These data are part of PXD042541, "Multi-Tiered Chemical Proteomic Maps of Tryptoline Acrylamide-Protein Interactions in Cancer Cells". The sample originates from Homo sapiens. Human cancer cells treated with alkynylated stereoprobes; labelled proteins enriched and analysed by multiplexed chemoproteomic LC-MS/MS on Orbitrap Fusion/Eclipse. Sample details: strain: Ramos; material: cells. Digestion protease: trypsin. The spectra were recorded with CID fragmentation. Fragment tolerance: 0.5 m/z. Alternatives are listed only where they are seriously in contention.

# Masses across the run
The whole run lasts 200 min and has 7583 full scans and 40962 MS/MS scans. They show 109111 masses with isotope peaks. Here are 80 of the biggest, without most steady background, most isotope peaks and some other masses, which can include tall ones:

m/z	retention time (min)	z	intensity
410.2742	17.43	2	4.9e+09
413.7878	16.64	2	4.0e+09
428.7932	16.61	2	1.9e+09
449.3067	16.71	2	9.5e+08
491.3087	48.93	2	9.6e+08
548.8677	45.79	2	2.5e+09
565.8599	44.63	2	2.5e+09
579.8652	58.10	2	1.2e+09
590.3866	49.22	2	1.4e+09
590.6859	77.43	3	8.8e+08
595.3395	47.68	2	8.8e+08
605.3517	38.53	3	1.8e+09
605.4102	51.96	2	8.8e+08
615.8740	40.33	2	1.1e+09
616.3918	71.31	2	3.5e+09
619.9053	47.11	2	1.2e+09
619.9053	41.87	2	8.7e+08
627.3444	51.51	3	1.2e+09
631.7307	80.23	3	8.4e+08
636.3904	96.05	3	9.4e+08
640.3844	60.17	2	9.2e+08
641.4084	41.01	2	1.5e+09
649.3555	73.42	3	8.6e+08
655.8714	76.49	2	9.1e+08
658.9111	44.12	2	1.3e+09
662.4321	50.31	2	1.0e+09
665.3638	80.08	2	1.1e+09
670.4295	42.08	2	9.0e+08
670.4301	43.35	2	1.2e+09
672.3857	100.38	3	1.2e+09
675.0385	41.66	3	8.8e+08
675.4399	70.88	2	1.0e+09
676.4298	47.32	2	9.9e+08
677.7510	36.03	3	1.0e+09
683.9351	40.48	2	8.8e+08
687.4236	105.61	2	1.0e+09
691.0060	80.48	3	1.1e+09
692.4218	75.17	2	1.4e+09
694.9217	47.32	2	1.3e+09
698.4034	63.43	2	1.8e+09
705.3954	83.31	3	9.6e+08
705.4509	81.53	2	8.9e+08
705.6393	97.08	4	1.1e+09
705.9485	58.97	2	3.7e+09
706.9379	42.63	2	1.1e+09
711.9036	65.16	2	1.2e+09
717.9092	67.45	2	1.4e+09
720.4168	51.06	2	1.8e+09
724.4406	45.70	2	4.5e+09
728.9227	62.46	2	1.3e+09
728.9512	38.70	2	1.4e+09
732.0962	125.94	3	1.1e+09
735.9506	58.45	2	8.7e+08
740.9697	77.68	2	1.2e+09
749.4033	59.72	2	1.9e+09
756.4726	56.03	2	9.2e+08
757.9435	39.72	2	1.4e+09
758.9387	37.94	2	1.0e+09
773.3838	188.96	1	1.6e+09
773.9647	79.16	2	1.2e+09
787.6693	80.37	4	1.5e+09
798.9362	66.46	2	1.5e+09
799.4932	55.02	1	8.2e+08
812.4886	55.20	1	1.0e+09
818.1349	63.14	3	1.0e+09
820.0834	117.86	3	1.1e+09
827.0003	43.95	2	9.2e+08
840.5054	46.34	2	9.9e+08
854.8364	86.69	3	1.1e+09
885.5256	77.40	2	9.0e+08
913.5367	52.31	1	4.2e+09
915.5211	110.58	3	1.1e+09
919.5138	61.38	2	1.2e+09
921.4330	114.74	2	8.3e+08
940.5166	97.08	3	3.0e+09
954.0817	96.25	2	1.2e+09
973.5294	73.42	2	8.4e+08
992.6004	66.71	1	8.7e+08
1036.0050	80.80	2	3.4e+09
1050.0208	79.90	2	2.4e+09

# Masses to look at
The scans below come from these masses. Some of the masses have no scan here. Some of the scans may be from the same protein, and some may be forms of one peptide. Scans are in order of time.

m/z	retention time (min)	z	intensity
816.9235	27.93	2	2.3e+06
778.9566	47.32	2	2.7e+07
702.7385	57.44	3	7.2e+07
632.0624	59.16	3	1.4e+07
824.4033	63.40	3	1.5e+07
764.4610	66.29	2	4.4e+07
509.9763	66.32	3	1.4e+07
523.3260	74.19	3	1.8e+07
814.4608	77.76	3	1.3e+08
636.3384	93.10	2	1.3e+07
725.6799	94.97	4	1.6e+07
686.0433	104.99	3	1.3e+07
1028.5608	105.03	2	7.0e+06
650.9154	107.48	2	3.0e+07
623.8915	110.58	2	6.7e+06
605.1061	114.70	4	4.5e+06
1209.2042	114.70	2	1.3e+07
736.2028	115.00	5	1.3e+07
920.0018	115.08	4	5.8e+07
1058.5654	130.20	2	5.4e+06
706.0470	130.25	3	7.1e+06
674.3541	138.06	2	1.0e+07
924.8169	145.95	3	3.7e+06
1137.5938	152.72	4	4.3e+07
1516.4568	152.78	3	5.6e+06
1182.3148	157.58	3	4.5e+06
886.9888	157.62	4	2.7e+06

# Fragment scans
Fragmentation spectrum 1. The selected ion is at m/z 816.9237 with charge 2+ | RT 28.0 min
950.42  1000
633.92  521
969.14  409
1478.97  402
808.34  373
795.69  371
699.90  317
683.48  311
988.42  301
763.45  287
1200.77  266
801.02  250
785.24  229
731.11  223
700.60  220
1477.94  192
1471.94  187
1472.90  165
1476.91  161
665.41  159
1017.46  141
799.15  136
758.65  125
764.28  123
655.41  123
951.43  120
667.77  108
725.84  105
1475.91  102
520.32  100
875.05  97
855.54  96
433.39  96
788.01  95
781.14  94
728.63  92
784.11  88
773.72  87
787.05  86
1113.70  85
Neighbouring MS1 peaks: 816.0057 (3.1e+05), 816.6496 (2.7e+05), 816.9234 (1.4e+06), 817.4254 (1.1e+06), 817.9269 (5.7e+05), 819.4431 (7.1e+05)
Assignments: 950.42 [y8] | 1113.70 [y9] | 1200.77 [y10] | 433.39 [b1] | 520.32 [b2] | 683.48 [b3] | 665.41 [b3-H2O] | 763.45 [b4-NH3] | 655.41 [a3] | 808.34 [prec-H2O^2] | 764.28 [b4-NH3 13C] | 951.43 [y8 13C]
Candidate peptides:
1) [TMTpro]-QSYPNSYSLNR [0.90]
From: Solute carrier family 35 member E1 (SLC35E1, Q96K37)

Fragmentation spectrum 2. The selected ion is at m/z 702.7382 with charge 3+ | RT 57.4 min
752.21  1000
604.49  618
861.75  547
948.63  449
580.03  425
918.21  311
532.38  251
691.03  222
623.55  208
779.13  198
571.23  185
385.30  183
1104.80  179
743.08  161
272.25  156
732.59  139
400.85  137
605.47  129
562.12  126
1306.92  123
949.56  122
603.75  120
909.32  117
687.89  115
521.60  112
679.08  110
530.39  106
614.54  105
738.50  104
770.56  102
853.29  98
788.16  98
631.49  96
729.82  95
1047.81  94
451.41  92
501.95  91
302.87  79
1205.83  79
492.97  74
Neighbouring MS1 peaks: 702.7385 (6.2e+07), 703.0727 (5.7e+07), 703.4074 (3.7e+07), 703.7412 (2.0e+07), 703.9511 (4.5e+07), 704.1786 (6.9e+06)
Assignments: 272.25 [y2] | 385.30 [y3] | 532.38 [y4] | 631.49 [y5] | 732.59 [y6] | 948.63 [y8] | 1047.81 [y9] | 1104.80 [y10] | 1205.83 [y11] | 603.75 [y11^2] | 1306.92 [y12] | 752.21 [y14^2] | 604.49 [b3] | 302.87 [b3^2] | 400.85 [b5^2] | 451.41 [b6^2] | 501.95 [b7^2] | 530.39 [b8^2] | 580.03 [b9^2] | 623.55 [b10^2] | 687.89 [b11^2] | 738.50 [b12^2] | 788.16 [b13^2] | 918.21 [b15^2] | 743.08 [y14-H2O^2] | 492.97 [b7-H2O^2] | 521.60 [b8-H2O^2] | 571.23 [b9-H2O^2] | 679.08 [b11-H2O^2] | 779.13 [b13-H2O^2] | 909.32 [b15-H2O^2] | 614.54 [b10-H2O^2 or y5-NH3] | 861.75 [b14^2 or y7] | 605.47 [b3 13C] | 949.56 [y8 13C]
Candidate peptides:
1) NGK[TMTpro]PVTTGVSETVFLPR [0.99]
From: HLA class II histocompatibility antigen, DR alpha chain (HLA-DRA, P01903)

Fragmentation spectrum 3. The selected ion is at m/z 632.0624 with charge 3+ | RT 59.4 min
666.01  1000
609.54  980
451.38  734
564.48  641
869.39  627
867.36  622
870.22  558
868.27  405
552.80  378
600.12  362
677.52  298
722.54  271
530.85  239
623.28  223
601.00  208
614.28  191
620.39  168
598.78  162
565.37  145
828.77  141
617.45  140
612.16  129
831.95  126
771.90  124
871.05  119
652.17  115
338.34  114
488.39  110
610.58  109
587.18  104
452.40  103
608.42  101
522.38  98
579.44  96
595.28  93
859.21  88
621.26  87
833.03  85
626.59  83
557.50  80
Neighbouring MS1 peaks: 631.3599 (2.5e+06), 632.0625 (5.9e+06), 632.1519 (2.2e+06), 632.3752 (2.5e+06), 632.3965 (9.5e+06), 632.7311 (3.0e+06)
Assignments: 451.38 [y1] | 564.48 [y2] | 677.52 [y3] | 338.34 [b3^2] | 552.80 [b7^2] | 609.54 [b8^2] | 666.01 [b9^2] | 722.54 [b10^2] | 452.40 [y1 13C] | 565.37 [y2 13C]
Candidate peptides:
1) [TMTpro]-VRDEAQTLILK[TMTpro] [0.60]
From: Isoform 3 of CLIP-associating protein 2 (CLASP2, O75122-3), if the peptide is right

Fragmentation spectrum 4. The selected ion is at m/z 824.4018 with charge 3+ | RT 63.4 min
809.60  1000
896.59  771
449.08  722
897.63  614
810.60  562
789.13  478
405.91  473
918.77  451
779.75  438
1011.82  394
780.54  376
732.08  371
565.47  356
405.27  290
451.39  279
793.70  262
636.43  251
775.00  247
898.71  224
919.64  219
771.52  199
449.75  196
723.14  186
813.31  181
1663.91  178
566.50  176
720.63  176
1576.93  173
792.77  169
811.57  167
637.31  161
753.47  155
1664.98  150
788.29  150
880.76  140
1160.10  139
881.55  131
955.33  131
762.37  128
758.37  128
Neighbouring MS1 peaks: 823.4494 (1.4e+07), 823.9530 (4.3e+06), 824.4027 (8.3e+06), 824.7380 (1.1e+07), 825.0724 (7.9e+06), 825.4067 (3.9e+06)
Assignments: 451.39 [y1] | 565.47 [y2] | 809.60 [y4] | 405.27 [y4^2] | 896.59 [y5] | 918.77 [y13^2] | 636.43 [b5] | 732.08 [b12^2] | 880.76 [b15^2] | 449.08 [b7^2 or y5^2] | 723.14 [b12-H2O^2 or y10-NH3^2] | 788.29 [b13^2 or y11^2] | 566.50 [y2 13C] | 810.60 [y4 13C]
Candidate peptides:
1) SRDYNPYNYSDSISPFNK[TMTpro] [0.90]
From: Isoform 3 of CLIP-associating protein 2 (CLASP2, O75122-3) (or a close relative)

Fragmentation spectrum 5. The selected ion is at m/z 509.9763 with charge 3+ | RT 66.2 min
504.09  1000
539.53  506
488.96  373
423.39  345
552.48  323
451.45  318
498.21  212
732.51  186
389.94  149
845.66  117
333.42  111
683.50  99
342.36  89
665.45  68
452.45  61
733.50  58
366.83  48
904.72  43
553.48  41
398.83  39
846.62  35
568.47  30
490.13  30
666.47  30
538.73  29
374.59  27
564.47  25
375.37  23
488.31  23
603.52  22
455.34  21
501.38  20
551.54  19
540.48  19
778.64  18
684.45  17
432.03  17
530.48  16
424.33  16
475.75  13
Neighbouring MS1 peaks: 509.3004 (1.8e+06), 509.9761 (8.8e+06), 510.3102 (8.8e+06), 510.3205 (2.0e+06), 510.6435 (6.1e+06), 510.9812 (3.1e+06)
Assignments: 451.45 [y1] | 552.48 [y2] | 683.50 [y3] | 342.36 [y3^2] | 398.83 [y4^2] | 603.52 [b3] | 732.51 [b4] | 366.83 [b4^2] | 845.66 [b5] | 423.39 [b5^2] | 488.96 [b6^2] | 539.53 [b7^2] | 665.45 [y3-H2O] | 389.94 [y4-H2O^2] | 504.09 [prec-H2O^3] | 452.45 [y1 13C] | 553.48 [y2 13C] | 684.45 [y3 13C] | 733.50 [b4 13C] | 846.62 [b5 13C]
Candidate peptides:
1) [TMTpro]-ANLEIMTK[TMTpro] [0.99]
From: HLA class II histocompatibility antigen, DR alpha chain (HLA-DRA, P01903)

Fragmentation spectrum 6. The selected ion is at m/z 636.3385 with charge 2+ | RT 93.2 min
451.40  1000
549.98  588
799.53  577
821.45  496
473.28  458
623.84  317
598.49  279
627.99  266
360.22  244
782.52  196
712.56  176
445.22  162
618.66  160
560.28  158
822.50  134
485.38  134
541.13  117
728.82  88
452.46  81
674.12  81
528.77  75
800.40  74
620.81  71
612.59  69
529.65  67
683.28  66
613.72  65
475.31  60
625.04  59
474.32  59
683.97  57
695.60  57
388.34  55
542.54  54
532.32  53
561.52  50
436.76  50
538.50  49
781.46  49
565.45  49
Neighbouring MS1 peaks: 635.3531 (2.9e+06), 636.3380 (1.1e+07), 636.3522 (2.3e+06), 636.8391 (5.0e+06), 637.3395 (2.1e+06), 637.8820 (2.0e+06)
Assignments: 451.40 [y1] | 598.49 [y2] | 712.56 [y3] | 799.53 [y4] | 485.38 [y6^2] | 549.98 [y7^2] | 360.22 [b3] | 473.28 [b4] | 560.28 [b5] | 821.45 [b7] | 781.46 [y4-H2O] | 782.52 [y4-NH3] | 532.32 [a5] | 452.46 [y1 13C] | 474.32 [b4 13C] | 800.40 [y4 13C] | 822.50 [b7 13C]
Candidate peptides:
1) [Acetyl]-MEGISNFK[TMTpro] [0.99]
From: Lymphokine-activated killer T-cell-originated protein kinase (PBK, Q96KB5)

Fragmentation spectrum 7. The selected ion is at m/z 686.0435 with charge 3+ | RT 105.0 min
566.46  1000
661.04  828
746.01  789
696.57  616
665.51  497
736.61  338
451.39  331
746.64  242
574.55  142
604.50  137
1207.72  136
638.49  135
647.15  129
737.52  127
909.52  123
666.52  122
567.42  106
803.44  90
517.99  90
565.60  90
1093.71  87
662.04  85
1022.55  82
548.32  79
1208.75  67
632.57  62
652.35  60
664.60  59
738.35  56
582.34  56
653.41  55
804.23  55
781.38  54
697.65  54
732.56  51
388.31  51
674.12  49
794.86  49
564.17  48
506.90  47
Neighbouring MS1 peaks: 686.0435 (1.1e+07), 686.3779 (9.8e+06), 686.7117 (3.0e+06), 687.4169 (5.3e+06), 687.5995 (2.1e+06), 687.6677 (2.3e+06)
Assignments: 451.39 [y1] | 566.46 [y2] | 665.51 [y3] | 736.61 [y4] | 517.99 [y7^2] | 574.55 [y8^2] | 638.49 [y10^2] | 582.34 [b5] | 653.41 [b6] | 781.38 [b7] | 909.52 [b9] | 1022.55 [b10] | 1093.71 [b11] | 1207.72 [b12] | 604.50 [b12^2] | 661.04 [b13^2] | 696.57 [b14^2] | 746.01 [b15^2] | 803.44 [b16^2] | 565.60 [y8-H2O^2] | 567.42 [y2 13C] | 666.52 [y3 13C] | 737.52 [y4 13C] | 1208.75 [b12 13C]
Candidate peptides:
1) FASFEAQGALANIAVDK[TMTpro] [0.99]
From: HLA class II histocompatibility antigen, DR alpha chain (HLA-DRA, P01903)

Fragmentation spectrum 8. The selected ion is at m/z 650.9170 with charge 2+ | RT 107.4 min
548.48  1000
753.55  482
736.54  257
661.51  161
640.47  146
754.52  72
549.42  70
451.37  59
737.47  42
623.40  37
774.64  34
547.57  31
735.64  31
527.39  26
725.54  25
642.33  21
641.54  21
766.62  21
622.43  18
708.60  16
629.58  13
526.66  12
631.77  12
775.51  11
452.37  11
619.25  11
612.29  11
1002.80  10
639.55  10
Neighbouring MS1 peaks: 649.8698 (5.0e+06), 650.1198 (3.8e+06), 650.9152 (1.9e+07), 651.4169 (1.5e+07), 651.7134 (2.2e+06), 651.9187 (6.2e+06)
Assignments: 451.37 [y1] | 548.48 [y2] | 661.51 [y3] | 774.64 [y4] | 527.39 [b5] | 640.47 [b6] | 753.55 [b7] | 622.43 [b6-H2O] | 623.40 [b6-NH3] | 735.64 [b7-H2O] | 736.54 [b7-NH3] | 725.54 [a7] | 452.37 [y1 13C] | 549.42 [y2 13C] | 641.54 [b6 13C] | 737.47 [b7-NH3 13C] | 754.52 [b7 13C] | 775.51 [y4 13C]
Candidate peptides:
1) NALDLLLPK[TMTpro] [0.98]
From: Adenylosuccinate lyase (ADSL, P30566)

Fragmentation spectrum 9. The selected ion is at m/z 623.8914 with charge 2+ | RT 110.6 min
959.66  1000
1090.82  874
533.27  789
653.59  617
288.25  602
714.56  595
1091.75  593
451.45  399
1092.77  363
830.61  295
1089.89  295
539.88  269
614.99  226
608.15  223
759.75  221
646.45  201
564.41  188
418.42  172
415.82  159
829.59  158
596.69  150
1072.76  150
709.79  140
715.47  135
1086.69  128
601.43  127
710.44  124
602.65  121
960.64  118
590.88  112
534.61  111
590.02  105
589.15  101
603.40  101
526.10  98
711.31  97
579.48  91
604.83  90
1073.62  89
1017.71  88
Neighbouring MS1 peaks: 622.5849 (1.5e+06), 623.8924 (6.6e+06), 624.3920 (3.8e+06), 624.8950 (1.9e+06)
Assignments: 288.25 [y2] | 601.43 [y5] | 714.56 [y6] | 829.59 [y7] | 418.42 [b1] | 533.27 [b2] | 646.45 [b3] | 830.61 [b5] | 959.66 [b6] | 1072.76 [b7] | 614.99 [prec-H2O^2] | 715.47 [y6 13C] | 960.64 [b6 13C] | 1073.62 [b7 13C]
Candidate peptides:
1) [TMTpro]-IDIIAELR [0.99]
From: rRNA N(6)-adenosine-methyltransferase METTL5 (METTL5, Q9NRN9)

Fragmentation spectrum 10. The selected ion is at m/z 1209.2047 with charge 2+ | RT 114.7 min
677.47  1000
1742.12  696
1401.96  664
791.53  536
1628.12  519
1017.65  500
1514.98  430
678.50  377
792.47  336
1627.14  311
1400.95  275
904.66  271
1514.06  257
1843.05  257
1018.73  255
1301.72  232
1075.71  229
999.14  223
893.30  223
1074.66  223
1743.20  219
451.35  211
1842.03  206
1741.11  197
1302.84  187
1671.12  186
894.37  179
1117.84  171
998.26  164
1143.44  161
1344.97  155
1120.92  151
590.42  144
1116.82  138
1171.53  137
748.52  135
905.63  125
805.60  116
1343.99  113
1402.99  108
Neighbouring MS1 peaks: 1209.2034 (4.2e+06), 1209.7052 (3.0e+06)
Assignments: 451.35 [y1] | 791.53 [y4] | 904.66 [y5] | 1017.65 [y6] | 1116.82 [y7] | 1343.99 [y9] | 590.42 [b3] | 748.52 [b5] | 805.60 [b6] | 1074.66 [b9] | 1301.72 [b11] | 1400.95 [b12] | 1514.06 [b13] | 1627.14 [b14] | 1171.53 [b10-NH3] | 677.47 [y3 or b4] | 1741.11 [y14 or b15] | 792.47 [y4 13C] | 905.63 [y5 13C] | 1018.73 [y6 13C] | 1302.84 [b11 13C]
Candidate peptides:
1) [TMTpro]-TLASAGGPDNLVLLNPEK[TMTpro] [0.99]
From: Alpha-adducin (ADD1, P35611)

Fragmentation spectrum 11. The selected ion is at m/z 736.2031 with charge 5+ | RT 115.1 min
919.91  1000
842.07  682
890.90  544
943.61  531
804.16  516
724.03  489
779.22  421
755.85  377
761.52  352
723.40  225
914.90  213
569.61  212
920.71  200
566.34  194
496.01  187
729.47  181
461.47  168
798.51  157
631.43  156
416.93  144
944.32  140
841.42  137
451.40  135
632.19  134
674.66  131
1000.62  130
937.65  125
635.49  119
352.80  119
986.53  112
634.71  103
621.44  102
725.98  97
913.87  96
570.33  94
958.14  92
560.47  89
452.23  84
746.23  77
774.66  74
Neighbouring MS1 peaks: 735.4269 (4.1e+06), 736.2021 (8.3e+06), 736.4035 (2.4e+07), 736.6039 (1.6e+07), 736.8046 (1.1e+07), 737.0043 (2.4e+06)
Assignments: 451.40 [y1] | 566.34 [y2] | 674.66 [y12^3] | 761.52 [y14^3] | 804.16 [y15^3] | 890.90 [y17^3] | 919.91 [y18^3] | 943.61 [y19^3] | 621.44 [b4] | 755.85 [b12^2] | 746.23 [b12-H2O^2]
Candidate peptides:
1) [TMTpro]-GTTGTQASFLQLFEGDDHK[TMTpro]VEQLDK[TMTpro] [0.99]
From: Adenylosuccinate lyase (ADSL, P30566)

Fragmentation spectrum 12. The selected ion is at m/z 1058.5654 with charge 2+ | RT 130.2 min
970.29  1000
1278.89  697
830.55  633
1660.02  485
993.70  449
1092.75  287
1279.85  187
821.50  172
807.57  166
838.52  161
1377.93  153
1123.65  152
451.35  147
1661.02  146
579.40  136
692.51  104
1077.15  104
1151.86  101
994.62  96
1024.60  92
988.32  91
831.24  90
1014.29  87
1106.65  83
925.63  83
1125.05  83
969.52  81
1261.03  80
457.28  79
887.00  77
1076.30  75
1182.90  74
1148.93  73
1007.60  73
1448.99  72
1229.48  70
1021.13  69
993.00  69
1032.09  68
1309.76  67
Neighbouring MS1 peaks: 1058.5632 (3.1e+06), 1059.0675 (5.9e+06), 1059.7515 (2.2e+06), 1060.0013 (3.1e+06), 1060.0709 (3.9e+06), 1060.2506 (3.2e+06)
Assignments: 451.35 [y1] | 579.40 [y2] | 692.51 [y3] | 807.57 [y4] | 993.70 [y5] | 1092.75 [y6] | 1278.89 [y7] | 1377.93 [y8] | 1448.99 [y9] | 1660.02 [y11] | 830.55 [y11^2] | 887.00 [y12^2] | 457.28 [b4] | 838.52 [b8] | 1024.60 [b9] | 1123.65 [b10] | 1309.76 [b11] | 821.50 [b8-NH3] | 1007.60 [b9-NH3] | 1106.65 [b10-NH3] | 994.62 [y5 13C] | 1279.85 [y7 13C] | 1661.02 [y11 13C]
Candidate peptides:
1) NDNIPNAVWVWDIQK[TMTpro] [0.99]
From: WD repeat-containing protein WRAP73 (WRAP73, Q9P2S5)

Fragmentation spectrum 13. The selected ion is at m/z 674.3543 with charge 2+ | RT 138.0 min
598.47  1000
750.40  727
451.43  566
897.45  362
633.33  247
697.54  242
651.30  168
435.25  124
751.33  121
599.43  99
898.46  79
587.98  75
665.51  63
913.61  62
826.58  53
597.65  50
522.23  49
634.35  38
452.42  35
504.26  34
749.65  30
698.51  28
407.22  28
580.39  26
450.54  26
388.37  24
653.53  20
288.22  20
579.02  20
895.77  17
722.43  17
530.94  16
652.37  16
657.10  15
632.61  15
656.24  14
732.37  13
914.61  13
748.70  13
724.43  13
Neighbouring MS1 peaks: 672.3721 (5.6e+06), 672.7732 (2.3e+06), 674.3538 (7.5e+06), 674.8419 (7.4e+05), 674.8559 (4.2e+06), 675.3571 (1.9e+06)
Assignments: 451.43 [y1] | 598.47 [y2] | 697.54 [y3] | 826.58 [y4] | 913.61 [y5] | 587.98 [y7^2] | 288.22 [b2] | 435.25 [b3] | 522.23 [b4] | 651.30 [b5] | 750.40 [b6] | 897.45 [b7] | 580.39 [y2-H2O] | 504.26 [b4-H2O] | 633.33 [b5-H2O] | 732.37 [b6-H2O] | 407.22 [a3] | 665.51 [prec-H2O^2] | 452.42 [y1 13C] | 599.43 [y2 13C] | 652.37 [b5 13C] | 698.51 [y3 13C] | 751.33 [b6 13C] | 898.46 [b7 13C] | 914.61 [y5 13C]
Candidate peptides:
1) [Acetyl]-MNFSEVFK[TMTpro] [0.99]
From: WD repeat-containing protein WRAP73 (WRAP73, Q9P2S5)

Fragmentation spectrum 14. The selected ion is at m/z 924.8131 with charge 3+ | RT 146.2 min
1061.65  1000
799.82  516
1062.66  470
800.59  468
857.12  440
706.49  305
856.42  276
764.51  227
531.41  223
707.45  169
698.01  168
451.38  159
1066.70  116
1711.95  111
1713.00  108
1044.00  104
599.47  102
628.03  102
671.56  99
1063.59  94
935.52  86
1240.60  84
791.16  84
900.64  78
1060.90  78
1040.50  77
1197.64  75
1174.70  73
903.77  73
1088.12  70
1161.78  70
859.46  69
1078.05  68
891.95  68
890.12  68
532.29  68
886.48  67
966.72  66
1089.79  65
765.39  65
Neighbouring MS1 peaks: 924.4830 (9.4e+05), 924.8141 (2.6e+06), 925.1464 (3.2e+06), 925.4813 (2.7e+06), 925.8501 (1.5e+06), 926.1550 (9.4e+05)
Assignments: 451.38 [y1] | 706.49 [y4] | 1061.65 [y7] | 531.41 [y7^2] | 1174.70 [y8] | 935.52 [b6] | 1066.70 [b7] | 1197.64 [b8] | 599.47 [b8^2] | 628.03 [b9^2] | 671.56 [b10^2] | 764.51 [b12^2] | 799.82 [b13^2] | 1711.95 [b14] | 856.42 [b14^2] | 1161.78 [b20^2] | 698.01 [b11-H2O^2] | 791.16 [b13-H2O^2] | 707.45 [y4 13C] | 1062.66 [y7 13C] | 1713.00 [b14 13C]
Candidate peptides:
1) [TMTpro]-N[Deamidated]GMTLLMMGSADALPEEPSAK[TMTpro] [0.80]
From: Ubiquitin carboxyl-terminal hydrolase 14 (USP14, P54578), if the peptide is right

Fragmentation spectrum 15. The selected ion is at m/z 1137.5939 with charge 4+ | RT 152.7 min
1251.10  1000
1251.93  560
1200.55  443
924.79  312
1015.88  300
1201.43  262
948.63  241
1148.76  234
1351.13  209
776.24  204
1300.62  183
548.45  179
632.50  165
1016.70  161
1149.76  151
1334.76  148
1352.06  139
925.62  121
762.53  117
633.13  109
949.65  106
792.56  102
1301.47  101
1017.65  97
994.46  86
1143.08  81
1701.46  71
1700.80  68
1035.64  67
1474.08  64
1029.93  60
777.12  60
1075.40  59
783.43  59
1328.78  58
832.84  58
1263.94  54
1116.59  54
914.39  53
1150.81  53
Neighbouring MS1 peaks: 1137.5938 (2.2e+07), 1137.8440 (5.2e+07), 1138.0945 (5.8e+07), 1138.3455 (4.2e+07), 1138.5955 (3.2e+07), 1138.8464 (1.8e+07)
Assignments: 548.45 [y2] | 1263.94 [y5] | 632.50 [y5^2] | 776.24 [y8^2] | 832.84 [y9^2] | 914.39 [y10^2] | 994.46 [y11^2] | 1029.93 [y12^2] | 1143.08 [y14^2] | 1200.55 [y15^2] | 1251.10 [y16^2] | 1300.62 [y17^2] | 1351.13 [y18^2] | 1700.80 [y24^2] | 792.56 [b4] | 948.63 [b6] | 1035.64 [b7] | 1148.76 [b8] | 1474.08 [b11] | 924.79 [b14^2] | 1075.40 [b17^2] | 1015.88 [b16-H2O^2] | 949.65 [b6 13C] | 1149.76 [b8 13C]
Candidate peptides:
1) [TMTpro]-IC[Carbamidomethyl]DVGVSLPLDENMTVTDPEAC[Carbamidomethyl]YIGTEPWK[TMTpro]PK[TMTpro] [0.99]
From: Lymphokine-activated killer T-cell-originated protein kinase (PBK, Q96KB5)

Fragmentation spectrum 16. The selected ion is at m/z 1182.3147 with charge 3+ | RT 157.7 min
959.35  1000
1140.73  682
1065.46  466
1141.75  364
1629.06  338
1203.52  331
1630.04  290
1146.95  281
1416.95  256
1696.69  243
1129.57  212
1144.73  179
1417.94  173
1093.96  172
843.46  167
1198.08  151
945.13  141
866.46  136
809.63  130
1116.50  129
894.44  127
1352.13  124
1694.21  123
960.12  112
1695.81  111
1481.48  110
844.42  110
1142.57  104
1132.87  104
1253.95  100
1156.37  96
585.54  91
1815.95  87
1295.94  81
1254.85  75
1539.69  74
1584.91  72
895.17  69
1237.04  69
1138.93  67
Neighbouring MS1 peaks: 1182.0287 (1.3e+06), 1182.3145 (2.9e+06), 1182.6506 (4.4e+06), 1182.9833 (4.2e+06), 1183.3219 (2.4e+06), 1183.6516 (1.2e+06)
Assignments: 585.54 [y5] | 1140.73 [y10] | 1253.95 [y11] | 1416.95 [y12] | 1629.06 [y14] | 1352.13 [y21^2] | 1539.69 [y24^2] | 843.46 [b4] | 809.63 [b8^2] | 866.46 [b9^2] | 959.35 [b11^2] | 1065.46 [b13^2] | 1146.95 [b14^2] | 1203.52 [b15^2] | 1237.04 [y11-NH3] | 1584.91 [b22-H2O^2] | 844.42 [b4 13C] | 1141.75 [y10 13C] | 1254.85 [y11 13C] | 1417.94 [y12 13C] | 1630.04 [y14 13C]
Candidate peptides:
1) [TMTpro]-YFLDNLDK[TMTpro]LGEPDYIPSQQDILLAR [0.90]
From: Guanine nucleotide-binding protein subunit alpha-13 (GNA13, Q14344)

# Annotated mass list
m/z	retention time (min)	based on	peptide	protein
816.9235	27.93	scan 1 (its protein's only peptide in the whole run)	[TMTpro]-QSYPNSYSLNR	SLC35E1 (rests on one peptide)
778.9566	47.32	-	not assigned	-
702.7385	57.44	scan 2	NGK[TMTpro]PVTTGVSETVFLPR	HLA-DRA
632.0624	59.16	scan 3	[TMTpro]-VRDEAQTLILK[TMTpro] (uncertain)	CLASP2, if the peptide is right
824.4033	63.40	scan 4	SRDYNPYNYSDSISPFNK[TMTpro]	CLASP2 (or a close relative)
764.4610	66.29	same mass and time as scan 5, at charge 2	[TMTpro]-ANLEIMTK[TMTpro]	HLA-DRA
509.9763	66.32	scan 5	[TMTpro]-ANLEIMTK[TMTpro]	HLA-DRA
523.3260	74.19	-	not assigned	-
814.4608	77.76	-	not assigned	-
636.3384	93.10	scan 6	[Acetyl]-MEGISNFK[TMTpro]	PBK
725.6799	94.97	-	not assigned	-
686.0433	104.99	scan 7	FASFEAQGALANIAVDK[TMTpro]	HLA-DRA
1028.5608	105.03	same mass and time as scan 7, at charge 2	FASFEAQGALANIAVDK[TMTpro]	HLA-DRA
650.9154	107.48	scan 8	NALDLLLPK[TMTpro]	ADSL
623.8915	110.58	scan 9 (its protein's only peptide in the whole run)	[TMTpro]-IDIIAELR	METTL5 (rests on one peptide)
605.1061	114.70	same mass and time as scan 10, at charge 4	[TMTpro]-TLASAGGPDNLVLLNPEK[TMTpro]	ADD1
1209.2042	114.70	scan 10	[TMTpro]-TLASAGGPDNLVLLNPEK[TMTpro]	ADD1
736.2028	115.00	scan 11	[TMTpro]-GTTGTQASFLQLFEGDDHK[TMTpro]VEQLDK[TMTpro]	ADSL
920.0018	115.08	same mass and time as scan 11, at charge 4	[TMTpro]-GTTGTQASFLQLFEGDDHK[TMTpro]VEQLDK[TMTpro]	ADSL
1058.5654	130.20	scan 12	NDNIPNAVWVWDIQK[TMTpro]	WRAP73
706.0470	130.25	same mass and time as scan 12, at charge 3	NDNIPNAVWVWDIQK[TMTpro]	WRAP73
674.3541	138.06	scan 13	[Acetyl]-MNFSEVFK[TMTpro]	WRAP73
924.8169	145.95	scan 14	[TMTpro]-N[Deamidated]GMTLLMMGSADALPEEPSAK[TMTpro] (uncertain)	USP14, if the peptide is right
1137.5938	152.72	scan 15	[TMTpro]-IC[Carbamidomethyl]DVGVSLPLDENMTVTDPEAC[Carbamidomethyl]YIGTEPWK[TMTpro]PK[TMTpro]	PBK
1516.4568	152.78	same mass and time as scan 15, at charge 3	[TMTpro]-IC[Carbamidomethyl]DVGVSLPLDENMTVTDPEAC[Carbamidomethyl]YIGTEPWK[TMTpro]PK[TMTpro]	PBK
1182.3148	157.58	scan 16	[TMTpro]-YFLDNLDK[TMTpro]LGEPDYIPSQQDILLAR	GNA13
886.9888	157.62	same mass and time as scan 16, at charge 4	[TMTpro]-YFLDNLDK[TMTpro]LGEPDYIPSQQDILLAR	GNA13

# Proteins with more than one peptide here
- Scans 2, 5 and 7: 3 peptides of HLA class II histocompatibility antigen, DR alpha chain (HLA-DRA, P01903). These scans cover residues 76-100 and 149-165 of its 254 residues.
- Scans 6 and 15: 2 peptides of Lymphokine-activated killer T-cell-originated protein kinase (PBK, Q96KB5). These scans cover residues 1-8 and 184-215 of its 322 residues.
- Scans 8 and 11: 2 peptides of Adenylosuccinate lyase (ADSL, P30566). These scans cover residues 126-134 and 200-224 of its 484 residues.
- Scans 12 and 13: 2 peptides of WD repeat-containing protein WRAP73 (WRAP73, Q9P2S5). These scans cover residues 1-8 and 349-363 of its 460 residues.